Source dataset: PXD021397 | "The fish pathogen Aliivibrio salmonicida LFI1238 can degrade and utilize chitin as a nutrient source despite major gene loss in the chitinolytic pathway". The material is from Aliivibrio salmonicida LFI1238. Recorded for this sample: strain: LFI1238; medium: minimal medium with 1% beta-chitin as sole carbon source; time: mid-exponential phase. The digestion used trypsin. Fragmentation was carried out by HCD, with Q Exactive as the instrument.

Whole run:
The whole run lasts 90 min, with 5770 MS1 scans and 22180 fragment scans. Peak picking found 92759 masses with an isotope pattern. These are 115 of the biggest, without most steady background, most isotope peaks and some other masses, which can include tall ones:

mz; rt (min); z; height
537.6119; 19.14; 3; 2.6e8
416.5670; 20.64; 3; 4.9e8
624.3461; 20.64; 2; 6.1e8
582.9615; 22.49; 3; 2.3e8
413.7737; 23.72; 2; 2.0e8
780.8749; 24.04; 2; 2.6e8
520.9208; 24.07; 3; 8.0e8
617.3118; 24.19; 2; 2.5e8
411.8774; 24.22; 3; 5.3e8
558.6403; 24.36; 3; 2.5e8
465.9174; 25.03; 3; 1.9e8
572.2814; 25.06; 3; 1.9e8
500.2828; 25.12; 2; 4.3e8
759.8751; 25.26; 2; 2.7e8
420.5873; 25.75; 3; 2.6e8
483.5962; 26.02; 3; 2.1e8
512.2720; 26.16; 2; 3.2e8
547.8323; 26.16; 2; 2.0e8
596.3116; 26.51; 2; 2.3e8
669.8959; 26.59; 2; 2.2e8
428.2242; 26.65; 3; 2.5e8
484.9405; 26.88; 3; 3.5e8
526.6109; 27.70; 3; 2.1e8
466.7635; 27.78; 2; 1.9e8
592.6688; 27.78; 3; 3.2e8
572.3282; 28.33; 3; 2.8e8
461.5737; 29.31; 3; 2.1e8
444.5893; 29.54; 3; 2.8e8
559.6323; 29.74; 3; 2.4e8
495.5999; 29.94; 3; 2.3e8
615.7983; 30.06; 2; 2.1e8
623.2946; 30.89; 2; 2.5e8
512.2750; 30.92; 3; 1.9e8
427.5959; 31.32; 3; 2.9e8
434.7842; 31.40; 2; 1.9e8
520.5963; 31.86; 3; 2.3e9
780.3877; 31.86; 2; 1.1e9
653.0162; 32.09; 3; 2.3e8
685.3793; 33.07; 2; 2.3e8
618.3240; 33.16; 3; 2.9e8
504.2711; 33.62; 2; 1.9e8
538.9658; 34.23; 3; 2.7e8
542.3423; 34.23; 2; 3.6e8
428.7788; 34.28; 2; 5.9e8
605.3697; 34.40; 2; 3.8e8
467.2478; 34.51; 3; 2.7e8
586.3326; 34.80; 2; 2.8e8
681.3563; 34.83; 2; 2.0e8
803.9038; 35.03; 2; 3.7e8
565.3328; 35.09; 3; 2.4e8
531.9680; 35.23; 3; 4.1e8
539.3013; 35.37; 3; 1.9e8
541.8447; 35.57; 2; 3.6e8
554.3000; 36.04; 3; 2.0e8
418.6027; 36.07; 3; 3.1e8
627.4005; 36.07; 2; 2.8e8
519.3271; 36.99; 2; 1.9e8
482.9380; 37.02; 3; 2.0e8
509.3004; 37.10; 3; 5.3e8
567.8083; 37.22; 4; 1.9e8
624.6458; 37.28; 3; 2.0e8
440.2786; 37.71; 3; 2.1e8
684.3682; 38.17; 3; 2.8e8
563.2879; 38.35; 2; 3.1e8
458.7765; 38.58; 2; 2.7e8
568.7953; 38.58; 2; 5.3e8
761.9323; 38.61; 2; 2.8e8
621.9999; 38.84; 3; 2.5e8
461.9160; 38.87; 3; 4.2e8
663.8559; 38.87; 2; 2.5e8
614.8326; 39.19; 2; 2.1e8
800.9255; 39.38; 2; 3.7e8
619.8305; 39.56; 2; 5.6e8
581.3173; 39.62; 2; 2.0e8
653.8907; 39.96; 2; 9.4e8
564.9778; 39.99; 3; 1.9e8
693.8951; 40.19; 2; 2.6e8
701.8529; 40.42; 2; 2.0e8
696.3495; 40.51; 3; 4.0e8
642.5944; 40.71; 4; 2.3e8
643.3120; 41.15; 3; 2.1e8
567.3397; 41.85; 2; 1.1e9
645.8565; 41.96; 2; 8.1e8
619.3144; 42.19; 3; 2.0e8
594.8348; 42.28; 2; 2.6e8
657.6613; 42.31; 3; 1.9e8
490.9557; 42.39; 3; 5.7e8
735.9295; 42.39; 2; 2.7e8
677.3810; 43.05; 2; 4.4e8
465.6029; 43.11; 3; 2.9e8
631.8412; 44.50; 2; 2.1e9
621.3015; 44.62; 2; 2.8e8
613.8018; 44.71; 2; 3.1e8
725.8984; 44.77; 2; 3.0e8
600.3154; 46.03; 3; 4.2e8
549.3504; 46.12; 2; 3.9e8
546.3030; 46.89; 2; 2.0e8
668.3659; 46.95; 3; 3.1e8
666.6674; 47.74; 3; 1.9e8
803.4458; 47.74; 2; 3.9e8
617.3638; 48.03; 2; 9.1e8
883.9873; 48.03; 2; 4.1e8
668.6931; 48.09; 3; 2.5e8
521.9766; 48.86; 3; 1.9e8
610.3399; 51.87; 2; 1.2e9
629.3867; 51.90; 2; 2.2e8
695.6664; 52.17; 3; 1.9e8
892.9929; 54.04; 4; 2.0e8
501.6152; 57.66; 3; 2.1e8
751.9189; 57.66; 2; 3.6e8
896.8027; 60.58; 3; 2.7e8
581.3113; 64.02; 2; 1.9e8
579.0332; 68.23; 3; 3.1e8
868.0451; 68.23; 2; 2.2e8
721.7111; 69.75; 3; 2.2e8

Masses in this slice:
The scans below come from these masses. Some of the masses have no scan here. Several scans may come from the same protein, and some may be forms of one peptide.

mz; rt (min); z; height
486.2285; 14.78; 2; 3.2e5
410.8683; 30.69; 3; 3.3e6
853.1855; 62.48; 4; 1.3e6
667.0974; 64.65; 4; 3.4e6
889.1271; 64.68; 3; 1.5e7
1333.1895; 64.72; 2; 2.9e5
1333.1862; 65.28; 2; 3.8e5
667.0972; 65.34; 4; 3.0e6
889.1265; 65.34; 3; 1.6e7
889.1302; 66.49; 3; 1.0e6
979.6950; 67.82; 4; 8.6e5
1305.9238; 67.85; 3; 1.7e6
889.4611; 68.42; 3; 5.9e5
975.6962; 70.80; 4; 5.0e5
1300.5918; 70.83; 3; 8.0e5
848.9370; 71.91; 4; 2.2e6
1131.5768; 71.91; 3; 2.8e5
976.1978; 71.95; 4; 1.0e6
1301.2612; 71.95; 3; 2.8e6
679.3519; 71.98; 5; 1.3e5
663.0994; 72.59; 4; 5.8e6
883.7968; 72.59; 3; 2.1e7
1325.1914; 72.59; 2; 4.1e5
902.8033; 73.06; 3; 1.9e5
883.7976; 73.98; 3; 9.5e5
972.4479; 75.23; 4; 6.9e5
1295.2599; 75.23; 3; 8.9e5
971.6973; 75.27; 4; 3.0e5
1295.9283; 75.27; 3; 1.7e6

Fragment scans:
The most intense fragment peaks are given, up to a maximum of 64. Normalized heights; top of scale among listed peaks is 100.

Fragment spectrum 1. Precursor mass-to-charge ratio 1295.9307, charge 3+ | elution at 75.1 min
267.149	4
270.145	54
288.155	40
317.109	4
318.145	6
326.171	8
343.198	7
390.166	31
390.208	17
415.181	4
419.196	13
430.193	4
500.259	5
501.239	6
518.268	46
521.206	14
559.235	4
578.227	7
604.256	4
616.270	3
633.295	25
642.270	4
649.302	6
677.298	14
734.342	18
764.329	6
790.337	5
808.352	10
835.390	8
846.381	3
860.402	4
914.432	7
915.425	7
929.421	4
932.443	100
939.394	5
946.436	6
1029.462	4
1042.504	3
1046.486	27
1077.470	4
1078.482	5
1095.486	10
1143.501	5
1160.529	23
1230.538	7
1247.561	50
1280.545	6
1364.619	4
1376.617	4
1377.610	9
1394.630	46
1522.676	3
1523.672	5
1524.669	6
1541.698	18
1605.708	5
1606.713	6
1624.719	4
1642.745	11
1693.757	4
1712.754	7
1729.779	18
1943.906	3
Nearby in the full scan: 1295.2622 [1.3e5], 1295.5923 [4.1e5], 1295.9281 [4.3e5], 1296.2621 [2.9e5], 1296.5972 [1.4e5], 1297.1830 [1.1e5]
Best hit: SSLMPYEMGVSSINSDLETLSTFFSNNPTTDQTNR at M+2
P(correct): 0.95
Peaks accounted for: y8 932.44 | b3-H2O 270.15 | y11 1247.56 | y4 518.27 | y12 1394.63 | b3 288.16 | int(PYE) 390.17 | y9 1046.49 | y5 633.30 | y10 1160.53 | y6 734.34 | y15 1729.78 | y13 1541.70 | y3 390.21 | int(MPYE) 521.21 | int(PYEMGV) 677.30 | b4 419.20 | y14 1642.75 | b10 1095.49 | b7 808.35 | y12-NH3 1377.61 | y7 835.39 | y11-NH3 1230.54 | y8-H2O 914.43 | int(PYEMG) 578.23 | y15-NH3 1712.75 | y4-NH3 501.24 | y13-NH3 1524.67 | b10-H2O iso1 1078.48 | b8 939.39 | y10-NH3 1143.50 | y4-H2O 500.26 | b7-H2O 790.34 | b10-H2O 1077.47 | y12-H2O 1376.62 | int(NSD) 317.11 | y9-NH3 1029.46 | b13-H2O 1364.62 | int(PTTD) 415.18 | int(INSD) 430.19 | y5-NH3 616.27 | y17 1943.91

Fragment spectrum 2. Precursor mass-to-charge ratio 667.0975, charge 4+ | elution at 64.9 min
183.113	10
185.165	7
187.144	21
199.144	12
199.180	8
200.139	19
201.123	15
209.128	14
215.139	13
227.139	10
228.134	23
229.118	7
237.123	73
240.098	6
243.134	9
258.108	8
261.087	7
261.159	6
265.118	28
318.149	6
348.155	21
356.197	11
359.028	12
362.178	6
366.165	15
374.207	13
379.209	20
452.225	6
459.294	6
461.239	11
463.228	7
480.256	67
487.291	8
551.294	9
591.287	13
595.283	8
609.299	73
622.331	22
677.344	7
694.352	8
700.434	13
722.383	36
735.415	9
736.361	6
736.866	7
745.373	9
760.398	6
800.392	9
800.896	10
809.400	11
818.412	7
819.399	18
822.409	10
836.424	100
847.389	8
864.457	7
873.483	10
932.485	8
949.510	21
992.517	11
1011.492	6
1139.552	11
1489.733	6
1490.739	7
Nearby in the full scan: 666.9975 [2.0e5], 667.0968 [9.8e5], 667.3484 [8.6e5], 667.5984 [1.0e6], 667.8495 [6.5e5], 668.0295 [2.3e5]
Best hit: TYTIM[Oxidation]GLVQHSLEQVINIETGFR
P(correct): 0.90
Peaks accounted for: y7 836.42 | y5 609.30 | a2 237.12 | y4 480.26 | y6 722.38 | b2 265.12 | int(VQ) 228.13 | b3-H2O 348.16 | y8 949.51 | int(TI-CO) 187.14 | y3 379.21 | int(VQ-CO) 200.14 | y7-NH3 819.40 | b3 366.17 | int(SL) 201.12 | int(TI) 215.14 | y5-H2O 591.29 | b14++ 809.40 | b4-H2O 461.24 | int(SL-H2O) 183.11 | b14-H2O++ iso1 800.90 | b14-H2O++ 800.39 | int(LE) 243.13 | b13++ 745.37 | y8-NH3 932.49 | int(EQ) 258.11 | b13-H2O++ iso1 736.87 | y4-NH3 463.23 | y7-H2O 818.41 | b13 iso1 1490.74 | b13-H2O++ 736.36 | int(VQHS) 452.23 | b13 1489.73 | y3-NH3 362.18 | int(IM[Oxidation]G) 318.15 | int(EQ-H2O) 240.10

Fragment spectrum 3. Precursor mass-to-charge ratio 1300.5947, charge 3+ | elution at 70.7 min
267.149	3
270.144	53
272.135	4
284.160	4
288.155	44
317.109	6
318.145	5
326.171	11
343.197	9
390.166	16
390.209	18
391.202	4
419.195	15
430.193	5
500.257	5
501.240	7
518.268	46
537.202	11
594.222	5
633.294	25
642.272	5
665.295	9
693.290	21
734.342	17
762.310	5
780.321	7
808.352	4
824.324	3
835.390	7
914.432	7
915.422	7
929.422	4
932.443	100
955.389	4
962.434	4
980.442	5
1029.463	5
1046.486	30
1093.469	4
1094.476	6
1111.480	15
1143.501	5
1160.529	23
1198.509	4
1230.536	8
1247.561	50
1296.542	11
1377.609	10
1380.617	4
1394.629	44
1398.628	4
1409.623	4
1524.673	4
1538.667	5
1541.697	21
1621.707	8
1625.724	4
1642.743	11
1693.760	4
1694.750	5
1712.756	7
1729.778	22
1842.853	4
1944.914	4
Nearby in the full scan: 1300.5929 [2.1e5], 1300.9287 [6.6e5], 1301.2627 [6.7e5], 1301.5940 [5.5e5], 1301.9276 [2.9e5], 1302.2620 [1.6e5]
Best hit: SSLMPYEM[Oxidation]GVSSINSDLETLSTFFSNNPTTDQTNR
P(correct): 0.99
Peaks accounted for: y8 932.44 | b3-H2O 270.14 | y11 1247.56 | y4 518.27 | y12 1394.63 | b3 288.16 | y9 1046.49 | y5 633.29 | y10 1160.53 | y15 1729.78 | y13 1541.70 | int(PYEM[Oxidation]GV) 693.29 | y3 390.21 | y6 734.34 | int(PYE) 390.17 | b10 1111.48 | b4 419.20 | int(PYEM[Oxidation]) 537.20 | y14 1642.74 | y12-NH3 1377.61 | y11-NH3 1230.54 | y7 835.39 | y8-NH3 915.42 | y8-H2O 914.43 | y4-NH3 501.24 | y15-NH3 1712.76 | int(NSD) 317.11 | y9-NH3 1029.46 | y4-H2O 500.26 | int(INSD) 430.19 | int(PYEM[Oxidation]G) 594.22 | y10-NH3 1143.50 | y16 1842.85 | b7 808.35 | b13-H2O 1380.62 | b11 1198.51 | b10-H2O 1093.47 | y13-NH3 1524.67 | b13 1398.63 | b8 955.39 | y14-NH3 1625.72 | y2-NH3 272.14 | a4 391.20

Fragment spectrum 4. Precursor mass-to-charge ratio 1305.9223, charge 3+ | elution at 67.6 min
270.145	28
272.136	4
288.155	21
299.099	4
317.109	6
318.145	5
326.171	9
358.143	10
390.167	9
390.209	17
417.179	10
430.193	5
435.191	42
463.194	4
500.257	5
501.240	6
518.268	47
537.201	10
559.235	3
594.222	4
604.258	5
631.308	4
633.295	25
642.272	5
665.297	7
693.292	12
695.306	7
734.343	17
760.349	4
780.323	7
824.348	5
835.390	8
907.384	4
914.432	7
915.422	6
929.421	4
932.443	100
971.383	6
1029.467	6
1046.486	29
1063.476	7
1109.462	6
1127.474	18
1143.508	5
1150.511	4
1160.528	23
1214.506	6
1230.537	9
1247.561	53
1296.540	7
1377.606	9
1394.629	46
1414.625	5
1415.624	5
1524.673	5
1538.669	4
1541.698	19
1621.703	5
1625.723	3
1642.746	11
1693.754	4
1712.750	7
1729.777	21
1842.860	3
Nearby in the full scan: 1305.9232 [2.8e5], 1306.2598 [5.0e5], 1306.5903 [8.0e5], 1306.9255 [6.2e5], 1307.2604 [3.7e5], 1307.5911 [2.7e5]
Compared with scan 3, the neutral mass is about 15.98 Da heavier. Shared peaks include that scan's y9, y10, y11, y12, y13, y14, y15 and y16. Shifted by that mass: scan 3's b7 to 824.35, b8 to 971.38, b10 to 1127.47, b11 to 1214.51, b13 to 1414.63.
Best hit: SSLM[Oxidation]PYEM[Oxidation]GVSSINSDLETLSTFFSNNPTTDQTNR
P(correct): 0.99
Peaks accounted for: y8 932.44 | y11 1247.56 | y4 518.27 | y12 1394.63 | b4 435.19 | y9 1046.49 | b3-H2O 270.15 | y5 633.30 | y10 1160.53 | b3 288.16 | y15 1729.78 | y13 1541.70 | b10 1127.47 | y6 734.34 | y3 390.21 | int(PYEM[Oxidation]GV) 693.29 | y14 1642.75 | int(M[Oxidation]PYE) 537.20 | b4-H2O 417.18 | int(PYE) 390.17 | y12-NH3 1377.61 | y11-NH3 1230.54 | y7 835.39 | y8-H2O 914.43 | b10-CH4SO 1063.48 | b6 695.31 | y15-NH3 1712.75 | b10-H2O 1109.46 | b11 1214.51 | y8-NH3 915.42 | int(NSD) 317.11 | b8 971.38 | y9-NH3 1029.47 | y4-NH3 501.24 | y13-NH3 1524.67 | b7 824.35 | int(INSD) 430.19 | b13 iso1 1415.62 | y4-H2O 500.26 | y10-NH3 1143.51 | b13 1414.63 | b6-CH4SO 631.31 | int(PYEM[Oxidation]G) 594.22 | b8-CH4SO 907.38 | b7-CH4SO 760.35 | y2-NH3 272.14 | int(NSD-H2O) 299.10 | int(FSNN) 463.19 | b11-CH4SO 1150.51 | y14-NH3 1625.72 | y16 1842.86

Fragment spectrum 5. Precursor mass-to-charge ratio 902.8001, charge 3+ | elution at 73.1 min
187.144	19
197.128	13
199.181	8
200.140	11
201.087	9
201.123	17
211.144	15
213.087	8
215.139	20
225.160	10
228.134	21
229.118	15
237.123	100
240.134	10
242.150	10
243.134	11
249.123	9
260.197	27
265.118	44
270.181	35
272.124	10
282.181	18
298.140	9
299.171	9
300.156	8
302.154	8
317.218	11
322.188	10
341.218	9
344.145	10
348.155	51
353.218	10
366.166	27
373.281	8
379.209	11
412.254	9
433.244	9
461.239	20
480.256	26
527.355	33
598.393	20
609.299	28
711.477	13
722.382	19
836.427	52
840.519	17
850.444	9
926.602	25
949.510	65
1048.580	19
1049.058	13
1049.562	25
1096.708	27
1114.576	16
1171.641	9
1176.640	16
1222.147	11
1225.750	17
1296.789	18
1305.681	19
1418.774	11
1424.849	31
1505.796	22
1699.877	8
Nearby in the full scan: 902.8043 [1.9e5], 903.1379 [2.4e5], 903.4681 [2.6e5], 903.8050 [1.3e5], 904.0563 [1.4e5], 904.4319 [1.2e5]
Compared with scan 2, this peptide measures about 41.02 Da heavier. Recurring here: that scan's b2, b3, y3, y4, y5, y6, y7 and y8.
Best hit: TYTIMGLVQH[Carbamidomethyl]SLEQVINIETGFR
P(correct): 0.90
Peaks accounted for: a2 237.12 | y8 949.51 | y7 836.43 | b3-H2O 348.16 | b2 265.12 | int(GLV) 270.18 | y5 609.30 | b3 366.17 | y4 480.26 | b18++ 1049.56 | y13 1505.80 | int(VQ) 228.13 | b4-H2O 461.24 | int(TI) 215.14 | int(TI-CO) 187.14 | y11 1305.68 | y9 1048.58 | y6 722.38 | int(SL) 201.12 | y19++ 1114.58 | y10 1176.64 | y18++ 1049.06 | int(TI-H2O) 197.13 | y12 1418.77 | y3 379.21 | int(VQ-CO) 200.14 | int(LE) 243.13 | y2 322.19 | y14++ 850.44 | int(LVQ) 341.22 | y14 1699.88 | int(IMG) 302.15

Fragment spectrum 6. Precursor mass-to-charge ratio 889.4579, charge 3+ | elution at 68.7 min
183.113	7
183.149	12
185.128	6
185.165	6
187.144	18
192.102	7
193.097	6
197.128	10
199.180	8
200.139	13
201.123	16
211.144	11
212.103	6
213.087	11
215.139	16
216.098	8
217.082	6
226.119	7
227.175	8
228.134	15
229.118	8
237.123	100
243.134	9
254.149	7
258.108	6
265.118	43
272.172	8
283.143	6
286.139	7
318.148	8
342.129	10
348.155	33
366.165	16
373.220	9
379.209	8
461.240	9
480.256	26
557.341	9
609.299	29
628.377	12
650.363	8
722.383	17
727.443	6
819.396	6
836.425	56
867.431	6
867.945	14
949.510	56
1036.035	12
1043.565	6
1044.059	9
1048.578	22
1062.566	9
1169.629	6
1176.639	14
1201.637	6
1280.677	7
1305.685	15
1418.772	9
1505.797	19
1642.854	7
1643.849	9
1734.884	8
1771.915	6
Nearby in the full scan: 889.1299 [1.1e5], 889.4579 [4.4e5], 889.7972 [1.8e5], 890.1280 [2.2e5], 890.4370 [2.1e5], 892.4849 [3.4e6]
Best hit: TYTIM[Oxidation]GLVQHSLEQVINIETGFR at M+1
P(correct): 0.60
Alternative assignments: TYTIM[Oxidation]GLVQ[Deamidated]HSLEQVINIETGFR (prob. 0.30)
The extra dalton could be deamidation or an isotope peak.
Peaks accounted for (top candidate): a2 237.12 | y8 949.51 | y7 836.43 | b2 265.12 | b3-H2O 348.16 | y5 609.30 | y4 480.26 | y9 1048.58 | y13 1505.80 | int(TI-CO) 187.14 | y6 722.38 | b3 366.17 | int(TI) 215.14 | int(SL) 201.12 | y11 1305.69 | int(VQ) 228.13 | y10 1176.64 | int(VQ-CO) 200.14 | int(TI-H2O) 197.13 | y12 1418.77 | int(LE) 243.13 | b4-H2O 461.24 | y14 iso1 1643.85 | int(IM[Oxidation]G) 318.15 | y3 379.21 | int(SL-H2O) 183.11 | y14 1642.85 | int(EQ) 258.11 | y7-NH3 819.40

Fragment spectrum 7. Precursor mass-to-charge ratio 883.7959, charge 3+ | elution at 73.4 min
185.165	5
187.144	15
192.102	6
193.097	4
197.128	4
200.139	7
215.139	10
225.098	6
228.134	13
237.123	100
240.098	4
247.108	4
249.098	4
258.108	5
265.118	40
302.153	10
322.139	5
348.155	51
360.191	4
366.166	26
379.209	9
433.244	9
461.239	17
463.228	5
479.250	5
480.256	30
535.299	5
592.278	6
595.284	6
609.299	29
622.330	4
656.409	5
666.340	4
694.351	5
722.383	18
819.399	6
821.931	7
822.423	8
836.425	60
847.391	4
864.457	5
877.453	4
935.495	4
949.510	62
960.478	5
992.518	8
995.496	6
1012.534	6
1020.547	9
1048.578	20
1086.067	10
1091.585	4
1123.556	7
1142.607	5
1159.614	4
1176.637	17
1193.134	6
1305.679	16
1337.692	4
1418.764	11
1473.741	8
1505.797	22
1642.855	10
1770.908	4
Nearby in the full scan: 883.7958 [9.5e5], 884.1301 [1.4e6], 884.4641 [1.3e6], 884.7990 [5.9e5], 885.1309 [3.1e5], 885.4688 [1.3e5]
Against scan 5, the neutral mass is about 57.01 Da lighter. Shared peaks include scan 5's y6, y7, y8, y9, y10, y11, y12 and y13. Moved by the same mass, divided by the ion's charge: scan 5's y14 to 1642.86, y14++ to 821.93, y18++ to 1020.55, y19++ to 1086.07.
Best hit: TYTIMGLVQHSLEQVINIETGFR
P(correct): 0.99
Peaks accounted for: a2 237.12 | y8 949.51 | y7 836.43 | b3-H2O 348.16 | b2 265.12 | y4 480.26 | y5 609.30 | b3 366.17 | y13 1505.80 | y9 1048.58 | y6 722.38 | b4-H2O 461.24 | y10 1176.64 | y11 1305.68 | int(TI-CO) 187.14 | int(VQ) 228.13 | y12 1418.76 | y19++ 1086.07 | y14 1642.86 | int(TI) 215.14 | int(IMG) 302.15 | y18++ 1020.55 | y3 379.21 | b13 1473.74 | int(VQ-CO) 200.14 | y14++ 821.93 | y7-NH3 819.40 | y21++ 1193.13 | b5-H2O 592.28 | b18-NH3++ 1012.53 | int(HS) 225.10 | b4 479.25 | y20++ 1142.61 | int(EQ) 258.11 | y4-NH3 463.23 | b2-H2O 247.11 | y15-NH3++ 877.45 | y15 1770.91 | y10-NH3 1159.61 | int(EQ-H2O) 240.10 | y16++ 935.50 | int(TI-H2O) 197.13

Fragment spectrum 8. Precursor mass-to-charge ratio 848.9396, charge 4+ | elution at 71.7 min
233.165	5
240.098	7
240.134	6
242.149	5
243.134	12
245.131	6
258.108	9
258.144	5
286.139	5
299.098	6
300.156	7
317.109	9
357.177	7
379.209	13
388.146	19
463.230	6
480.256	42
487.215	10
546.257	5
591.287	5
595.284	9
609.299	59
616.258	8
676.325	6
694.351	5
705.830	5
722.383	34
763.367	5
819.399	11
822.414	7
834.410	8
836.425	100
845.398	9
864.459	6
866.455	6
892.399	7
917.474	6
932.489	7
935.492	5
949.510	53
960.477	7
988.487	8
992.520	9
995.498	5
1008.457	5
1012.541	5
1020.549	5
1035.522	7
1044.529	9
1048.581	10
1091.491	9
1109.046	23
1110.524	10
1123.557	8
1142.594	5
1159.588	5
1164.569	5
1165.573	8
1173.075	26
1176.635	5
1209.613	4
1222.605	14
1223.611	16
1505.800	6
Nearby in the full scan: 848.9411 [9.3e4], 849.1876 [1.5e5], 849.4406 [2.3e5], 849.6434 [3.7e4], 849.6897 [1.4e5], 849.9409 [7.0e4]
Relative to scan 5, this peptide measures about 686.35 Da heavier. Recurring here: scan 5's y4, y5, y6, y7, y8, y9, y10 and y13.
Best hit: NSDAVEKTYTIMGLVQHSLEQVINIETGFR
P(correct): 0.90
Peaks accounted for: y7 836.43 | y5 609.30 | y8 949.51 | y4 480.26 | y6 722.38 | b21++ 1173.08 | b20++ 1109.05 | b4 388.15 | b11 iso1 1223.61 | b11 1222.61 | y3 379.21 | int(LE) 243.13 | y7-NH3 819.40 | y9 1048.58 | b5 487.22 | b10-H2O 1091.49 | b8 845.40 | b3 317.11 | b19++ 1044.53 | int(EQ) 258.11 | b6 616.26 | int(AVE) 300.16 | y8-NH3 932.49 | int(EQ-H2O) 240.10 | b19-H2O++ 1035.52 | int(EQV) 357.18 | int(EK-H2O) 240.13 | y13 1505.80 | y4-NH3 463.23 | b3-H2O 299.10 | int(IM) 245.13 | y16++ 935.49 | y5-H2O 591.29 | y10 1176.64 | int(DAV) 286.14 | b10-H2O++ 546.26 | b21-NH3++ 1164.57 | b13++ 705.83 | y18++ 1020.55 | b9 1008.46 | int(EK) 258.14

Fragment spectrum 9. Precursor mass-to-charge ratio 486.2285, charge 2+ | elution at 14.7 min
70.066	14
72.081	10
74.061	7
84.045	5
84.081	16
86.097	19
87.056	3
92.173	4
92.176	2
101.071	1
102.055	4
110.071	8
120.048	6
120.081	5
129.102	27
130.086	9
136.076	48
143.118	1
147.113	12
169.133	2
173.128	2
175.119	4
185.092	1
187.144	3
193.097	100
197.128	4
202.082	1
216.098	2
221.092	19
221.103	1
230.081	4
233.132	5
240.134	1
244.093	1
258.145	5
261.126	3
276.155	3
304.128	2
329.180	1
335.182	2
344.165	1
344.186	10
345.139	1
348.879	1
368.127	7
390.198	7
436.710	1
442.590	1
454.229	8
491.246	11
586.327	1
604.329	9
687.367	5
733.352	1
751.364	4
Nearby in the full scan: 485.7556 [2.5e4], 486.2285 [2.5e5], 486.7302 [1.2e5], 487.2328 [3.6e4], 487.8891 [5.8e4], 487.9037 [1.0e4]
Best hit: GYM[Oxidation]LTNEK
P(correct): 0.99
Peaks accounted for: a2 193.10 | imm. Y 136.08 | y1-H2O 129.10 | imm. L/I 86.10 | b2 221.09 | imm. K-NH3 84.08 | y1 147.11 | y4 491.25 | y5 604.33 | y1-NH3 130.09 | p-CH4SO++ 454.23 | y3 390.20 | imm. T 74.06 | b3 368.13 | int(M[Oxidation]L-CO) 233.13 | y6-CH4SO 687.37 | y2-H2O 258.15 | imm. E-H2O 84.05 | imm. E 102.06 | y6 751.36 | int(M[Oxidation]L) 261.13 | imm. N 87.06 | y2 276.16 | int(TN) 216.10 | b3-CH4SO 304.13 | int(NE) 244.09 | y6-H2O 733.35 | int(TNE) 345.14 | int(LTN) 329.18

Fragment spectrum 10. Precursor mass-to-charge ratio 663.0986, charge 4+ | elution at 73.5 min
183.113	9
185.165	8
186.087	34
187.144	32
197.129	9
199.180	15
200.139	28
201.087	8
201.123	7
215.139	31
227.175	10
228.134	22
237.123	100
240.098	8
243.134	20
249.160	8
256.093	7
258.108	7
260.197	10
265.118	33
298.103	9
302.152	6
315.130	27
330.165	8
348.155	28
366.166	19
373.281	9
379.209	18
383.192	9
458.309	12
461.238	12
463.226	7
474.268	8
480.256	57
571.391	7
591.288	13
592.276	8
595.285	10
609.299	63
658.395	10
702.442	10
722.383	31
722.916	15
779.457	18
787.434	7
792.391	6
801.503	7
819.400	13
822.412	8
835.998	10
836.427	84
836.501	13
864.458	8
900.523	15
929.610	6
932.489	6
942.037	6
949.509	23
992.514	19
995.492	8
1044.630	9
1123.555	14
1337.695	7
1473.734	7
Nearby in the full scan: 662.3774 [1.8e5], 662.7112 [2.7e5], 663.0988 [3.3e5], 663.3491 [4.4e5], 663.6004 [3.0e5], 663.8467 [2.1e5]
The same neutral mass as scan 7, at another charge and at about the same time. The peaks in common include that scan's b3, b13, y3, y4, y5, y6, y7 and y8.
Best hit: TYTIMGLVQHSLEQVINIETGFR
P(correct): 0.90
Peaks accounted for: a2 237.12 | y7 836.43 | y5 609.30 | y4 480.26 | b2 265.12 | int(TI-CO) 187.14 | y6 722.38 | int(TI) 215.14 | b3-H2O 348.16 | int(VQ-CO) 200.14 | y8 949.51 | int(VQ) 228.13 | int(LE) 243.13 | b3 366.17 | y3 379.21 | y7-NH3 819.40 | y5-H2O 591.29 | b4-H2O 461.24 | int(SL-H2O) 183.11 | int(TI-H2O) 197.13 | b5-H2O 592.28 | int(EQ-H2O) 240.10 | int(SLE) 330.17 | int(SL) 201.12 | b13 1473.73 | int(EQ) 258.11 | y4-NH3 463.23 | y8-NH3 932.49 | int(IMG) 302.15 | b14-H2O++ 792.39

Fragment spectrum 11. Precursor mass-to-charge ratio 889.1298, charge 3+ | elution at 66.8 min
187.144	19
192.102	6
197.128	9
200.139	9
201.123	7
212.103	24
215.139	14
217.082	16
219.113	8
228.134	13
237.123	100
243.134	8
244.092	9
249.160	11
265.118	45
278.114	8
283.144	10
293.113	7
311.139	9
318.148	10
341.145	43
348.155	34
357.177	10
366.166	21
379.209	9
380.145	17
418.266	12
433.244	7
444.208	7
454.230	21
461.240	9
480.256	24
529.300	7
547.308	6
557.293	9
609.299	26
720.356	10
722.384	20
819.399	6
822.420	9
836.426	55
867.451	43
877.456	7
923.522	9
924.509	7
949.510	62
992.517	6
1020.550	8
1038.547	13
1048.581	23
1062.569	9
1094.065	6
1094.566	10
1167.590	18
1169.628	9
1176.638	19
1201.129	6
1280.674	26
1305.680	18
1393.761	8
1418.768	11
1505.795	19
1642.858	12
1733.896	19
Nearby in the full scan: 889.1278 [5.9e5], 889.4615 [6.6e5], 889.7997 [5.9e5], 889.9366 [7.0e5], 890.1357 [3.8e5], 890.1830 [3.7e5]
The same neutral mass as scan 2, in a different charge state, but 2 min later. The peaks in common include scan 2's b2, b3, y3, y4, y5, y6, y7 and y8.
Best hit: TYTIM[Oxidation]GLVQHSLEQVINIETGFR
P(correct): 0.99
Peaks accounted for: a2 237.12 | y8 949.51 | y7 836.43 | b2 265.12 | b3-H2O 348.16 | y5 609.30 | y4 480.26 | y9 1048.58 | b3 366.17 | y6 722.38 | int(TI-CO) 187.14 | y13 1505.80 | y10 1176.64 | y11 1305.68 | int(TI) 215.14 | int(VQ) 228.13 | y14 1642.86 | y12 1418.77 | y19++ iso1 1094.57 | int(EQV) 357.18 | int(IM[Oxidation]G) 318.15 | y3 379.21 | b4-H2O 461.24 | int(VQ-CO) 200.14 | int(TI-H2O) 197.13 | int(LE) 243.13 | y18++ 1020.55 | int(SL) 201.12 | b8-H2O 877.46 | y7-NH3 819.40 | y21++ 1201.13 | y19++ 1094.07

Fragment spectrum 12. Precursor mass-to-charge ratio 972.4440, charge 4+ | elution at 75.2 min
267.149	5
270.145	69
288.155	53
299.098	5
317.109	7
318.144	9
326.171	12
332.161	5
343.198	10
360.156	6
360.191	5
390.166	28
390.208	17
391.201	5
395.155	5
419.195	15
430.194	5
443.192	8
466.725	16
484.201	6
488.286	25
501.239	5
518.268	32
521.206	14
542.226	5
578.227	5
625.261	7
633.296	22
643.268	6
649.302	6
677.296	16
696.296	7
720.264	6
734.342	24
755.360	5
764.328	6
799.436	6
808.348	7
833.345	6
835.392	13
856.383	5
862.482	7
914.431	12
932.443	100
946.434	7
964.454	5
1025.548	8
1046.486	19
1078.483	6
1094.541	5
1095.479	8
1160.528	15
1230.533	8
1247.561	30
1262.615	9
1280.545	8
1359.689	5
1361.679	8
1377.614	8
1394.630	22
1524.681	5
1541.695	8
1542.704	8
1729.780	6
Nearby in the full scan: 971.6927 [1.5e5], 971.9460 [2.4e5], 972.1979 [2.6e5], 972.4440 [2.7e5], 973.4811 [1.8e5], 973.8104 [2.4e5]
Best hit: SSLMPYEMGVSSIN[Deamidated]SDLETLSTFFSNNPTTDQTNR at M+2
P(correct): 0.80
Alternative assignments: SSLMPYEMGVSSINSDLETLSTFFSNNPTTDQTNR at M+3 (prob. 0.10)
The extra dalton could be deamidation or an isotope peak.
Peaks accounted for (top candidate): y8 932.44 | b3-H2O 270.15 | b3 288.16 | y4 518.27 | y11 1247.56 | int(PYE) 390.17 | y6 734.34 | y12 1394.63 | y5 633.30 | y9 1046.49 | y3 390.21 | int(PYEMGV) 677.30 | y8++ 466.73 | y10 1160.53 | b4 419.20 | int(MPYE) 521.21 | y7 835.39 | y8-H2O 914.43 | y13 iso1 1542.70 | y12-NH3 1377.61 | y11-NH3 1230.53 | b10 1095.48 | y13 1541.70 | b7 808.35 | y15 1729.78 | a4 391.20 | int(PYEMG) 578.23 | int(SLM) 332.16 | y13-NH3 1524.68 | y15-H2O++ 856.38 | y4-NH3 501.24

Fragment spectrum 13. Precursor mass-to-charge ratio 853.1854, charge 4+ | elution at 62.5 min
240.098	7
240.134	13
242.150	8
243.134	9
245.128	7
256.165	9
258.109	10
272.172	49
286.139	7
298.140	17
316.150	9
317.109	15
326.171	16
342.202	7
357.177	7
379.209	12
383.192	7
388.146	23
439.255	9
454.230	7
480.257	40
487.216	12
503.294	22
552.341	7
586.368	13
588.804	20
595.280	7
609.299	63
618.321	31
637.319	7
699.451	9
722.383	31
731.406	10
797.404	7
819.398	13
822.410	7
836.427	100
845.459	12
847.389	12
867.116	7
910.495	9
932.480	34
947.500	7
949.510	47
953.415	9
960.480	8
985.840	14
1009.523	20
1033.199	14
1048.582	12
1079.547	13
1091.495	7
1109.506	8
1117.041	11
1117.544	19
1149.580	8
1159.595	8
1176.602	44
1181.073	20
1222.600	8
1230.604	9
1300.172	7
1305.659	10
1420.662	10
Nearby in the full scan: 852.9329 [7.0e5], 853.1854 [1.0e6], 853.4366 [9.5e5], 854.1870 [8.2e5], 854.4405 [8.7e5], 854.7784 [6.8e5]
Best hit: NSDAVEKTYTIM[Oxidation]GLVQHSLEQVINIETGFR at M+1
P(correct): 0.90
Peaks accounted for: y7 836.43 | y5 609.30 | y8 949.51 | y4 480.26 | y8-NH3 932.48 | y6 722.38 | b4 388.15 | b21++ 1181.07 | b20++ iso1 1117.54 | b3 317.11 | y7-NH3 819.40 | y3 379.21 | b5 487.22 | y9 1048.58 | b20++ 1117.04 | int(EQ) 258.11 | int(LE) 243.13 | b22++ 1230.60 | b11 1222.60 | b10 1109.51 | int(EQ-H2O) 240.10 | int(EQV) 357.18 | int(DAV) 286.14 | b10-H2O 1091.50

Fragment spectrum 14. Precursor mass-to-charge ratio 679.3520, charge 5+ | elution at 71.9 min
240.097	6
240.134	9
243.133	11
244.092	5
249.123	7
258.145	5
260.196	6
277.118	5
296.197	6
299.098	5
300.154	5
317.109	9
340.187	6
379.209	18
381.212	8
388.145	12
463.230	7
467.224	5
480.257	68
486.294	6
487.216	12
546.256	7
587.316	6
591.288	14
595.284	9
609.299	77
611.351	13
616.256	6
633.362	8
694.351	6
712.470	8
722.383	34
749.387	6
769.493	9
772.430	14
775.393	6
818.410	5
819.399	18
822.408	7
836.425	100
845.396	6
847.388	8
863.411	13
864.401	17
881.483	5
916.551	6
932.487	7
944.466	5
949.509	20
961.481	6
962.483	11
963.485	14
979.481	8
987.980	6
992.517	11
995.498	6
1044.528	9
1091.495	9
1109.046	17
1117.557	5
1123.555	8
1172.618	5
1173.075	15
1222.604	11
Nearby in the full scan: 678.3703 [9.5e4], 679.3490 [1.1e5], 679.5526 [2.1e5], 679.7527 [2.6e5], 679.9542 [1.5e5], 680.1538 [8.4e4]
The same neutral mass as scan 8, at another charge and at about the same time. The peaks in common include that scan's b20++, b21++, y3, y4, y5, y6, y7 and y8.
Best hit: NSDAVEKTYTIMGLVQHSLEQVINIETGFR
P(correct): 0.99
Peaks accounted for: y7 836.43 | y5 609.30 | y4 480.26 | y6 722.38 | y8 949.51 | y3 379.21 | y7-NH3 819.40 | b20++ 1109.05 | b21++ 1173.08 | y5-H2O 591.29 | b4 388.15 | b5 487.22 | int(LE) 243.13 | b11 1222.60 | b10-H2O 1091.50 | b19++ 1044.53 | b3 317.11 | int(EK-H2O) 240.13 | y8-NH3 932.49 | b10-H2O++ 546.26 | y4-NH3 463.23 | b6 616.26 | b18++ 987.98 | b8 845.40 | int(HSLE) 467.22 | b3-H2O 299.10 | b17++ 944.47 | y7-H2O 818.41 | int(EK) 258.15 | int(AVE) 300.15

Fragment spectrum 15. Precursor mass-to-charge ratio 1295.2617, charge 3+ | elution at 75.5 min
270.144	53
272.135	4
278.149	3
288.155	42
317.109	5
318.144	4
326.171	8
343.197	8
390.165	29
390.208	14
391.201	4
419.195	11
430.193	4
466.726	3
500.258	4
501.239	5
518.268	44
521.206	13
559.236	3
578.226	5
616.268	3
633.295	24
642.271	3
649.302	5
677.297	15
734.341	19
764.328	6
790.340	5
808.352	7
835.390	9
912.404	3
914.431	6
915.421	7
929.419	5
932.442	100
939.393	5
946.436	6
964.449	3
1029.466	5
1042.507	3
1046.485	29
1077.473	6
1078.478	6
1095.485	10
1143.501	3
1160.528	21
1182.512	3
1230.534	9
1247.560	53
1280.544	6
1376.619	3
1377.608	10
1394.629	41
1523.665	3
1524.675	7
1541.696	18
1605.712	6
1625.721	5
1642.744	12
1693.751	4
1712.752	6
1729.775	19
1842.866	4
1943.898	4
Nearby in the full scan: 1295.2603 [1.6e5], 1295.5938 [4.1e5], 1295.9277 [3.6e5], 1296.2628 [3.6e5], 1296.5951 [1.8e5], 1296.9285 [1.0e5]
Compared with scan 3, the neutral mass is about 16.00 Da lighter. Recurring here: that scan's y9, y10, y11, y12, y13, y14, y15 and y16. Moved by the same mass: that scan's b8 to 939.39, b10 to 1095.49, b11 to 1182.51.
Best hit: SSLMPYEMGVSSINSDLETLSTFFSNNPTTDQTNR
P(correct): 0.99
Peaks accounted for: y8 932.44 | b3-H2O 270.14 | y11 1247.56 | y4 518.27 | b3 288.16 | y12 1394.63 | int(PYE) 390.17 | y9 1046.49 | y5 633.30 | y10 1160.53 | y6 734.34 | y15 1729.78 | y13 1541.70 | int(PYEMGV) 677.30 | y3 390.21 | int(MPYE) 521.21 | y14 1642.74 | b4 419.20 | b10 1095.49 | y12-NH3 1377.61 | y7 835.39 | y11-NH3 1230.53 | b7 808.35 | y13-NH3 1524.68 | y8-NH3 915.42 | y15-NH3 1712.75 | y8-H2O 914.43 | b10-H2O iso1 1078.48 | b10-H2O 1077.47 | b7-H2O 790.34 | int(PYEMG) 578.23 | int(NSD) 317.11 | y9-NH3 1029.47 | y4-NH3 501.24 | b8 939.39 | y14-NH3 1625.72 | y4-H2O 500.26 | int(INSD) 430.19 | y17 1943.90 | a4 391.20 | y16 1842.87 | y2-NH3 272.14 | y10-NH3 1143.50 | b11 1182.51 | y5-NH3 616.27 | y8++ 466.73 | y12-H2O 1376.62

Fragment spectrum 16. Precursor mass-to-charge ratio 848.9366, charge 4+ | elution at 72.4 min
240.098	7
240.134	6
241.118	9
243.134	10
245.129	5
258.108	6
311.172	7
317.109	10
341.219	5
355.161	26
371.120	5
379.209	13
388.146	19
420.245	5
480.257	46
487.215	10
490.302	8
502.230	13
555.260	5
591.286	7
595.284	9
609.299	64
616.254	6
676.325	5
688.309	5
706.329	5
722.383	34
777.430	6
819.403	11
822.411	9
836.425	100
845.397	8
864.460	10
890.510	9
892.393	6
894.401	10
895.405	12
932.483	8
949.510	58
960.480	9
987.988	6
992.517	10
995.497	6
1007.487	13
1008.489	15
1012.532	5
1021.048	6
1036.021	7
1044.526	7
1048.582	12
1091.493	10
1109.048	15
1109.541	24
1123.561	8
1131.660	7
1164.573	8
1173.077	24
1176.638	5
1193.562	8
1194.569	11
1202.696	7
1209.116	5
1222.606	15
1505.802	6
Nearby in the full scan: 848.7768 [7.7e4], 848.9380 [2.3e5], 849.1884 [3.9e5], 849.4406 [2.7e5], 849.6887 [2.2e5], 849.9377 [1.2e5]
The same neutral mass as scan 14, at another charge. The peaks in common include scan 14's b20++, b21++, y3, y4, y5, y6, y7 and y8.
Best hit: NSDAVEKTYTIMGLVQHSLEQVINIETGFR
P(correct): 0.99
Peaks accounted for: y7 836.43 | y5 609.30 | y8 949.51 | y4 480.26 | y6 722.38 | b21++ 1173.08 | b20++ iso1 1109.54 | b4 388.15 | b11 1222.61 | b20++ 1109.05 | y3 379.21 | y9 1048.58 | y7-NH3 819.40 | b5 487.22 | b3 317.11 | b10-H2O 1091.49 | int(LE) 243.13 | b21-NH3++ 1164.57 | y8-NH3 932.48 | b8 845.40 | b19++ 1044.53 | b19-NH3++ 1036.02 | int(EQ-H2O) 240.10 | y5-H2O 591.29 | int(EQ) 258.11 | y13 1505.80 | b6 616.25 | b18++ 987.99 | b10++ 555.26 | y10 1176.64 | int(LVQ) 341.22 | b4-NH3 371.12

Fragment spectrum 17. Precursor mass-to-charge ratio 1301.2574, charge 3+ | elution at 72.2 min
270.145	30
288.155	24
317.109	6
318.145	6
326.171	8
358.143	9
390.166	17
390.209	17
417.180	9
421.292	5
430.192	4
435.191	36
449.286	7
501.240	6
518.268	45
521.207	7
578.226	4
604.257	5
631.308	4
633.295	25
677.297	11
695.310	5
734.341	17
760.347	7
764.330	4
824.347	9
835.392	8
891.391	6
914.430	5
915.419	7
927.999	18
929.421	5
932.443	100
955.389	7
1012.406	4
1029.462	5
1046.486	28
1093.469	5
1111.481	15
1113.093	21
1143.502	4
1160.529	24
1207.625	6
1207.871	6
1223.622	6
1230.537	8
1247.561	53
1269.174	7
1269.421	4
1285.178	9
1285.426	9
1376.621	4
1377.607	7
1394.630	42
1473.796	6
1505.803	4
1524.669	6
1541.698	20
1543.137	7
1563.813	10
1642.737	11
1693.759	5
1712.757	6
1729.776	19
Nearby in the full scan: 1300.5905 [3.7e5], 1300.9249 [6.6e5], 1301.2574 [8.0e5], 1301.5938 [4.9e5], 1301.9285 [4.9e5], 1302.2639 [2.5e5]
Best hit: SSLM[Oxidation]PYEMGVSSIN[Deamidated]SDLETLSTFFSNNPTTDQTNR at M+1
P(correct): 0.60
Alternative assignments: SSLM[Oxidation]PYEMGVSSINSDLETLSTFFSNNPTTDQTNR at M+2 (prob. 0.30)
The extra dalton could be deamidation or an isotope peak.
Peaks accounted for (top candidate): y8 932.44 | y11 1247.56 | y4 518.27 | y12 1394.63 | b4 435.19 | b3-H2O 270.15 | y9 1046.49 | y5 633.30 | y10 1160.53 | b3 288.16 | y13 1541.70 | y15 1729.78 | int(PYE) 390.17 | y6 734.34 | y3 390.21 | b10 1111.48 | b6-H2O 677.30 | y14 1642.74 | b4-H2O 417.18 | b7 824.35 | y7 835.39 | y11-NH3 1230.54 | b8 955.39 | y12-NH3 1377.61 | int(PYEM) 521.21 | y8-NH3 915.42 | b7-CH4SO 760.35 | b8-CH4SO 891.39 | y4-NH3 501.24 | y15-NH3 1712.76 | y13-NH3 1524.67 | y8-H2O 914.43 | b6 695.31 | y9-NH3 1029.46 | b10-H2O 1093.47 | b9 1012.41 | b6-CH4SO 631.31 | int(PYEMG) 578.23 | y12-H2O 1376.62 | y10-NH3 1143.50

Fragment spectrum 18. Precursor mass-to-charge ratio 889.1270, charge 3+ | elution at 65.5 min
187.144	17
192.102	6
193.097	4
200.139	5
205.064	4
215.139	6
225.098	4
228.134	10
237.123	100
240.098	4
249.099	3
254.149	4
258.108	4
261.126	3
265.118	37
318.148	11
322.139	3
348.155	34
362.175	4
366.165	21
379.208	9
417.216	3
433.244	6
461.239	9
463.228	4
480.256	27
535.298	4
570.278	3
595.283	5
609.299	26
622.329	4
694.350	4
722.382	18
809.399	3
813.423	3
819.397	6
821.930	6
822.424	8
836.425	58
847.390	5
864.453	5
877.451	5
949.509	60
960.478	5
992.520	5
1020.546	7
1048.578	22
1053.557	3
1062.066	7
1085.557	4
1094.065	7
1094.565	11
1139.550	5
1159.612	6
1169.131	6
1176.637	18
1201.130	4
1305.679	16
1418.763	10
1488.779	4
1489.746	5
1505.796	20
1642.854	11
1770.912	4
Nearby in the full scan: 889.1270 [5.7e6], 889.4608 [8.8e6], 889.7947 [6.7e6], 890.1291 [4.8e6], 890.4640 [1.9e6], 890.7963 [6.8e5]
The same neutral mass as scan 2, in a different charge state. Shared peaks include that scan's b13, b14++, y3, y4, y5, y6, y7 and y8.
Best hit: TYTIM[Oxidation]GLVQHSLEQVINIETGFR
P(correct): 0.99
Peaks accounted for: a2 237.12 | y8 949.51 | y7 836.43 | b2 265.12 | b3-H2O 348.16 | y4 480.26 | y5 609.30 | y9 1048.58 | b3 366.17 | y13 1505.80 | y6 722.38 | y10 1176.64 | int(TI-CO) 187.14 | y11 1305.68 | y14 1642.85 | int(IM[Oxidation]G) 318.15 | y19++ iso1 1094.57 | y12 1418.76 | int(VQ) 228.13 | b4-H2O 461.24 | y3 379.21 | y14++ iso1 822.42 | y19-CH4SO++ 1062.07 | y18++ 1020.55 | y19++ 1094.07 | y21-CH4SO++ 1169.13 | y14++ 821.93 | y7-NH3 819.40 | int(TI) 215.14 | y10-NH3 1159.61 | b8-H2O 877.45 | int(VQ-CO) 200.14 | b13 1489.75 | y21++ 1201.13 | int(HS) 225.10 | int(TIM[Oxidation]) 362.18 | int(M[Oxidation]G) 205.06 | y15 1770.91 | int(EQ-H2O) 240.10 | y19-NH3++ 1085.56 | y4-NH3 463.23 | y13-NH3 1488.78 | int(EQ) 258.11 | y14-NH3++ 813.42 | int(M[Oxidation]GLV) 417.22 | int(IM[Oxidation]) 261.13 | b14++ 809.40

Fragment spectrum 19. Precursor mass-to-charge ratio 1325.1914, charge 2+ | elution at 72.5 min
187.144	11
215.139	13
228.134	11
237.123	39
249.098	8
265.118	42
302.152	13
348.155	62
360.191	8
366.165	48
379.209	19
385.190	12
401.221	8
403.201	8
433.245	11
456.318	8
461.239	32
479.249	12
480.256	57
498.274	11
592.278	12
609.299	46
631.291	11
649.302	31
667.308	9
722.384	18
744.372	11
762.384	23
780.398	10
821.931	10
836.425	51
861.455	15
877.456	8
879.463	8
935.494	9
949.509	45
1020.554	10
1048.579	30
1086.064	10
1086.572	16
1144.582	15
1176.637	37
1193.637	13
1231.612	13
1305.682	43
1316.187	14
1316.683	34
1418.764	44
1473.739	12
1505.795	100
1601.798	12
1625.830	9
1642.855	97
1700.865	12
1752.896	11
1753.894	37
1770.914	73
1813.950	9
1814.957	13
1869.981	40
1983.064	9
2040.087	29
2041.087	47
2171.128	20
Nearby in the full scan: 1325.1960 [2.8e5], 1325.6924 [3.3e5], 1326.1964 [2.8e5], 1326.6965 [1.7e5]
The same neutral mass as scan 7, in a different charge state. The peaks in common include that scan's y12, y13, y14, y14++, y15, y16++, y18++ and y19++.
Best hit: TYTIMGLVQHSLEQVINIETGFR
P(correct): 0.99
Peaks accounted for: y13 1505.80 | y14 1642.86 | y15 1770.91 | b3-H2O 348.16 | y4 480.26 | y7 836.43 | b3 366.17 | b18 2041.09 | y5 609.30 | y8 949.51 | y12 1418.76 | y11 1305.68 | b2 265.12 | y16 1869.98 | a2 237.12 | y10 1176.64 | y15-NH3 1753.89 | p-NH3++ 1316.68 | b4-H2O 461.24 | b6-H2O 649.30 | y9 1048.58 | y18 2040.09 | b7-H2O 762.38 | y19 2171.13 | y3 379.21 | y6 722.38 | y19++ iso1 1086.57 | b8-H2O 861.46 | b10 1144.58 | p-H2O++ 1316.19 | int(TI) 215.14 | int(IMG) 302.15 | b16 iso1 1814.96 | b11 1231.61 | b14 1601.80 | b13 1473.74 | b15 1700.87 | b4 479.25 | b5-H2O 592.28 | int(TI-CO) 187.14 | int(VQ) 228.13 | y15-H2O 1752.90 | y19++ 1086.06 | b7 780.40 | y14++ 821.93 | y18++ 1020.55 | y14-NH3 1625.83 | b6 667.31 | y16++ 935.49 | y17 1983.06 | b16 1813.95 | int(TIMG) 403.20 | int(MGLV) 401.22 | b8 879.46

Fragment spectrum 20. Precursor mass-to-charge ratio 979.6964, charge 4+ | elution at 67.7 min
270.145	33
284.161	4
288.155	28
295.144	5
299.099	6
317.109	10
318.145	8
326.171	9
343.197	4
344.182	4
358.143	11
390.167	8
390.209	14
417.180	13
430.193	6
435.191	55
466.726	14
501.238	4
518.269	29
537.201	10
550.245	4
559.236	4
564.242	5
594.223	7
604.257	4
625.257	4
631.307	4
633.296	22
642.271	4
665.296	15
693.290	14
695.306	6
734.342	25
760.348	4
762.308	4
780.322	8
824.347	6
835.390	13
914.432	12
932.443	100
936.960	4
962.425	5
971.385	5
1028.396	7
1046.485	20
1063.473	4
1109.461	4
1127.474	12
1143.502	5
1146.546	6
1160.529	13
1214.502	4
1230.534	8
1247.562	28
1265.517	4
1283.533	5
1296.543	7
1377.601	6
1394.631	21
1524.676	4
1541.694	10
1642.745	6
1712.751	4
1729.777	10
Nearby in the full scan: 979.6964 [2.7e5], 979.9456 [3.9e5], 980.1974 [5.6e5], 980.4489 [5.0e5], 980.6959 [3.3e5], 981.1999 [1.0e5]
The same neutral mass as scan 4, in a different charge state and at about the same time. The peaks in common include scan 4's y8, y9, y10, y11, y12, y13, y14 and y15.
Best hit: SSLM[Oxidation]PYEM[Oxidation]GVSSINSDLETLSTFFSNNPTTDQTNR
P(correct): 0.99
Peaks accounted for: y8 932.44 | b4 435.19 | b3-H2O 270.15 | y4 518.27 | b3 288.16 | y11 1247.56 | y6 734.34 | y5 633.30 | y12 1394.63 | y9 1046.49 | y3 390.21 | y8++ 466.73 | int(PYEM[Oxidation]GV) 693.29 | b4-H2O 417.18 | y10 1160.53 | y7 835.39 | b10 1127.47 | y8-H2O 914.43 | int(M[Oxidation]PYE) 537.20 | y13 1541.69 | int(NSD) 317.11 | y15 1729.78 | int(LET-H2O) 326.17 | int(PYE) 390.17 | y11-NH3 1230.53 | int(PYEM[Oxidation]G) 594.22 | b6 695.31 | int(INSD) 430.19 | y12-NH3 1377.60 | b7 824.35 | y14 1642.75 | int(NSD-H2O) 299.10 | b8 971.39 | int(FF) 295.14 | y10-NH3 1143.50 | b12-H2O 1283.53 | b10-H2O 1109.46 | b11 1214.50 | b10-CH4SO 1063.47 | y15-NH3 1712.75 | b7-CH4SO 760.35 | int(LET) 344.18 | y13-NH3 1524.68 | y4-NH3 501.24 | b6-CH4SO 631.31

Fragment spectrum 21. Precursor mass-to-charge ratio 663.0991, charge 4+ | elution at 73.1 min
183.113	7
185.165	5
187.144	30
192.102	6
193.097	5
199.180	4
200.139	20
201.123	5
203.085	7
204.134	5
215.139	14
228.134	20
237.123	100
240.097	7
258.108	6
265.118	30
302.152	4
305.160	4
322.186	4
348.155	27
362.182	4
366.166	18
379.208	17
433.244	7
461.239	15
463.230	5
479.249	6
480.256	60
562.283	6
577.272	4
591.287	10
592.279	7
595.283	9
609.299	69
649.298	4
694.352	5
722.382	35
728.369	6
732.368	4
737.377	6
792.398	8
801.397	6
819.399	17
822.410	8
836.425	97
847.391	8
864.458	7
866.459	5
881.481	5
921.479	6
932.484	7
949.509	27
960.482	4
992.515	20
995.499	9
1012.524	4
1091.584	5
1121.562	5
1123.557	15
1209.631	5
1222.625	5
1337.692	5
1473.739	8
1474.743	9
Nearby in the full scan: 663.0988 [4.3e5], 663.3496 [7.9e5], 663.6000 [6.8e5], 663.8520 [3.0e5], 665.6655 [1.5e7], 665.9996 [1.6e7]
Same neutral mass as scan 19, in a different charge state. Recurring here: scan 19's b4, b13, y3, y4, y5, y6, y7 and y8.
Best hit: TYTIMGLVQHSLEQVINIETGFR
P(correct): 0.99
Peaks accounted for: a2 237.12 | y7 836.43 | y5 609.30 | y4 480.26 | y6 722.38 | int(TI-CO) 187.14 | b2 265.12 | y8 949.51 | b3-H2O 348.16 | int(VQ) 228.13 | int(VQ-CO) 200.14 | b3 366.17 | y7-NH3 819.40 | y3 379.21 | b4-H2O 461.24 | int(TI) 215.14 | y5-H2O 591.29 | b13 iso1 1474.74 | b13 1473.74 | b14-H2O++ 792.40 | b5-H2O 592.28 | int(SL-H2O) 183.11 | y8-NH3 932.48 | int(EQ-H2O) 240.10 | int(EQ) 258.11 | b4 479.25 | b14++ 801.40 | b13++ 737.38 | b13-H2O++ 728.37 | int(SL) 201.12 | y4-NH3 463.23 | b18-NH3++ 1012.52 | int(IMG) 302.15 | y3-NH3 362.18 | y2-NH3 305.16 | b6-H2O 649.30 | y2 322.19

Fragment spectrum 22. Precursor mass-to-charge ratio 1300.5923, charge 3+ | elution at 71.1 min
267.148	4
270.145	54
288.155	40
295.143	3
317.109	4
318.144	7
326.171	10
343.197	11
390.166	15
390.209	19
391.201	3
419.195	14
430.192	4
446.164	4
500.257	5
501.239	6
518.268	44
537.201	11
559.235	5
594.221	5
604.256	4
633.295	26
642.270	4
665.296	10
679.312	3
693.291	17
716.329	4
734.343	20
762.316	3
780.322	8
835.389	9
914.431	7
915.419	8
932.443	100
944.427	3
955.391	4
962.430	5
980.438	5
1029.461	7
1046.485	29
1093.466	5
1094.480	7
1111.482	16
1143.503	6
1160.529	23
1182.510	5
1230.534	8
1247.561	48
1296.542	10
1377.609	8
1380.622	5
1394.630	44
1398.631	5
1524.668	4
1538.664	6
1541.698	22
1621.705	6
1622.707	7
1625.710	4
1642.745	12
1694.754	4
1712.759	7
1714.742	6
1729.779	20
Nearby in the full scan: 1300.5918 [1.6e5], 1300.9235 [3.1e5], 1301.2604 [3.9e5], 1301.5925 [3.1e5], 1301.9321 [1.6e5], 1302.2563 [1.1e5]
The same precursor as scan 3 and at about the same time. Shared peaks include scan 3's y8, y9, y10, y11, y12, y13, y14 and y15.
Best hit: SSLMPYEM[Oxidation]GVSSINSDLETLSTFFSNNPTTDQTNR
P(correct): 0.99
Peaks accounted for: y8 932.44 | b3-H2O 270.15 | y11 1247.56 | y12 1394.63 | y4 518.27 | b3 288.16 | y9 1046.49 | y5 633.30 | y10 1160.53 | y13 1541.70 | y6 734.34 | y15 1729.78 | y3 390.21 | int(PYEM[Oxidation]GV) 693.29 | b10 1111.48 | int(PYE) 390.17 | b4 419.20 | y14 1642.75 | int(PYEM[Oxidation]) 537.20 | y7 835.39 | y8-NH3 915.42 | y11-NH3 1230.53 | y12-NH3 1377.61 | y15-NH3 1712.76 | y8-H2O 914.43 | y9-NH3 1029.46 | b16 1714.74 | y10-NH3 1143.50 | y4-NH3 501.24 | b13 1398.63 | b13-H2O 1380.62 | int(PYEM[Oxidation]G) 594.22 | y4-H2O 500.26 | b10-H2O 1093.47 | int(FF-CO) 267.15 | int(NSD) 317.11 | y6-H2O 716.33 | y13-NH3 1524.67 | b8 955.39 | int(INSD) 430.19 | y14-NH3 1625.71 | a4 391.20 | int(FF) 295.14 | b6 679.31

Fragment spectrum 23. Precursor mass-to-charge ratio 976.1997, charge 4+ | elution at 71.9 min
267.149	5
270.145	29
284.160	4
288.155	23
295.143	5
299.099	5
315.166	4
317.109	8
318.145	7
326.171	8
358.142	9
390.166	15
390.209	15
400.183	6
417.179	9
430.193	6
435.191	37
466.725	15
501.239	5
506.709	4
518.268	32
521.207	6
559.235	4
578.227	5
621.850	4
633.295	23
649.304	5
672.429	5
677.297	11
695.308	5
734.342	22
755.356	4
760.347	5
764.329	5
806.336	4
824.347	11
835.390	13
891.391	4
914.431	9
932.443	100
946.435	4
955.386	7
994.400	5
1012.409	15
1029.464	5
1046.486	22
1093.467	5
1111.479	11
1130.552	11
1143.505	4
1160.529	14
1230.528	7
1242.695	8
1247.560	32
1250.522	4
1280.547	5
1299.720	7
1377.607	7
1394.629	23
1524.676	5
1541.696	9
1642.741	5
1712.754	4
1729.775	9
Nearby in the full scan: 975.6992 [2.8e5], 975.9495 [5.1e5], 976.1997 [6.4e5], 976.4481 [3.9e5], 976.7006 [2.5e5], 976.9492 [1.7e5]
Best hit: SSLM[Oxidation]PYEMGVSSINSDLETLSTFFSNNPTTDQTNR at M+2
P(correct): 0.90
Alternative assignments: SSLM[Oxidation]PYEMGVSSIN[Deamidated]SDLETLSTFFSNNPTTDQTNR at M+1 (prob. 0.10)
The extra dalton could be deamidation or an isotope peak.
Peaks accounted for (top candidate): y8 932.44 | b4 435.19 | y4 518.27 | y11 1247.56 | b3-H2O 270.15 | b3 288.16 | y12 1394.63 | y5 633.30 | y6 734.34 | y9 1046.49 | int(PYE) 390.17 | b9 1012.41 | y8++ 466.73 | y3 390.21 | y10 1160.53 | y7 835.39 | b6-H2O 677.30 | b10 1111.48 | b7 824.35 | b4-H2O 417.18 | y13 1541.70 | y8-H2O 914.43 | y15 1729.78 | int(NSD) 317.11 | b8 955.39 | y12-NH3 1377.61 | y11-NH3 1230.53 | int(PYEM) 521.21 | int(INSD) 430.19 | b9-H2O 994.40 | int(PYEMG) 578.23 | int(FF-CO) 267.15 | b10-H2O 1093.47 | y13-NH3 1524.68 | y9-NH3 1029.46 | y14 1642.74 | b6 695.31 | y4-NH3 501.24 | b7-CH4SO 760.35 | int(FF) 295.14 | int(NSD-H2O) 299.10 | y10-NH3 1143.51 | y15-NH3 1712.75 | b7-H2O 806.34 | b8-CH4SO 891.39 | int(SIN) 315.17

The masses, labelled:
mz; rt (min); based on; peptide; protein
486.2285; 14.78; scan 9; GYM[Oxidation]LTNEK; Methyl-accepting chemotaxis protein (B6EQF2)
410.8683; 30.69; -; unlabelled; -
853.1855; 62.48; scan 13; NSDAVEKTYTIM[Oxidation]GLVQHSLEQVINIETGFR at M+1; Methyl-accepting chemotaxis protein (B6EQF2)
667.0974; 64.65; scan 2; TYTIM[Oxidation]GLVQHSLEQVINIETGFR; Methyl-accepting chemotaxis protein (B6EQF2)
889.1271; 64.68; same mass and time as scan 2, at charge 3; TYTIM[Oxidation]GLVQHSLEQVINIETGFR; Methyl-accepting chemotaxis protein (B6EQF2)
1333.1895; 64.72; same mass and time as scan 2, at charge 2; TYTIM[Oxidation]GLVQHSLEQVINIETGFR; Methyl-accepting chemotaxis protein (B6EQF2)
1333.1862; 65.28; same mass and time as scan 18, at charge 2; TYTIM[Oxidation]GLVQHSLEQVINIETGFR; Methyl-accepting chemotaxis protein (B6EQF2)
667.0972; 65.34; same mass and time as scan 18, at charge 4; TYTIM[Oxidation]GLVQHSLEQVINIETGFR; Methyl-accepting chemotaxis protein (B6EQF2)
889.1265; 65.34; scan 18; TYTIM[Oxidation]GLVQHSLEQVINIETGFR; Methyl-accepting chemotaxis protein (B6EQF2)
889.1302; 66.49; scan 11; TYTIM[Oxidation]GLVQHSLEQVINIETGFR; Methyl-accepting chemotaxis protein (B6EQF2)
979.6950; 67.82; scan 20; SSLM[Oxidation]PYEM[Oxidation]GVSSINSDLETLSTFFSNNPTTDQTNR; Methyl-accepting chemotaxis protein (B6EQF2)
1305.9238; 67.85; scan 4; SSLM[Oxidation]PYEM[Oxidation]GVSSINSDLETLSTFFSNNPTTDQTNR; Methyl-accepting chemotaxis protein (B6EQF2)
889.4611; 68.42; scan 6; TYTIM[Oxidation]GLVQHSLEQVINIETGFR at M+1 (uncertain); Methyl-accepting chemotaxis protein (B6EQF2)
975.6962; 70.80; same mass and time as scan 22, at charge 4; SSLMPYEM[Oxidation]GVSSINSDLETLSTFFSNNPTTDQTNR; Methyl-accepting chemotaxis protein (B6EQF2)
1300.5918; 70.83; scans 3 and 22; SSLMPYEM[Oxidation]GVSSINSDLETLSTFFSNNPTTDQTNR; Methyl-accepting chemotaxis protein (B6EQF2)
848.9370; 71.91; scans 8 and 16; NSDAVEKTYTIMGLVQHSLEQVINIETGFR; Methyl-accepting chemotaxis protein (B6EQF2)
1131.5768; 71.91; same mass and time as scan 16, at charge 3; NSDAVEKTYTIMGLVQHSLEQVINIETGFR; Methyl-accepting chemotaxis protein (B6EQF2)
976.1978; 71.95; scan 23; SSLM[Oxidation]PYEMGVSSINSDLETLSTFFSNNPTTDQTNR at M+2; Methyl-accepting chemotaxis protein (B6EQF2)
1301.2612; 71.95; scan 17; SSLM[Oxidation]PYEMGVSSIN[Deamidated]SDLETLSTFFSNNPTTDQTNR at M+1 (uncertain); Methyl-accepting chemotaxis protein (B6EQF2)
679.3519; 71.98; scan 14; NSDAVEKTYTIMGLVQHSLEQVINIETGFR; Methyl-accepting chemotaxis protein (B6EQF2)
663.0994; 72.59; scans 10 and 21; TYTIMGLVQHSLEQVINIETGFR; Methyl-accepting chemotaxis protein (B6EQF2)
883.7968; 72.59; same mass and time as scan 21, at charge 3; TYTIMGLVQHSLEQVINIETGFR; Methyl-accepting chemotaxis protein (B6EQF2)
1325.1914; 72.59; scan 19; TYTIMGLVQHSLEQVINIETGFR; Methyl-accepting chemotaxis protein (B6EQF2)
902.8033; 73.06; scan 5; TYTIMGLVQH[Carbamidomethyl]SLEQVINIETGFR; Methyl-accepting chemotaxis protein (B6EQF2)
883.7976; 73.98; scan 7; TYTIMGLVQHSLEQVINIETGFR; Methyl-accepting chemotaxis protein (B6EQF2)
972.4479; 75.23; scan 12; SSLMPYEMGVSSIN[Deamidated]SDLETLSTFFSNNPTTDQTNR at M+2 (uncertain); Methyl-accepting chemotaxis protein (B6EQF2)
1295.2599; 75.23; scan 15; SSLMPYEMGVSSINSDLETLSTFFSNNPTTDQTNR; Methyl-accepting chemotaxis protein (B6EQF2)
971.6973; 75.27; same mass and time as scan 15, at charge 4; SSLMPYEMGVSSINSDLETLSTFFSNNPTTDQTNR; Methyl-accepting chemotaxis protein (B6EQF2)
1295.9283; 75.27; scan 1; SSLMPYEMGVSSINSDLETLSTFFSNNPTTDQTNR at M+2; Methyl-accepting chemotaxis protein (B6EQF2)

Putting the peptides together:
- Scans 1, 2, 3, 4, 5, 6, 7, 8, 9, 10, 11, 12, 13, 14, 15, 16, 17, 18, 19, 20, 21, 22 and 23: 4 peptides of Methyl-accepting chemotaxis protein (VSAL_II0170, B6EQF2). These scans cover residues 41-113 of its 543 residues.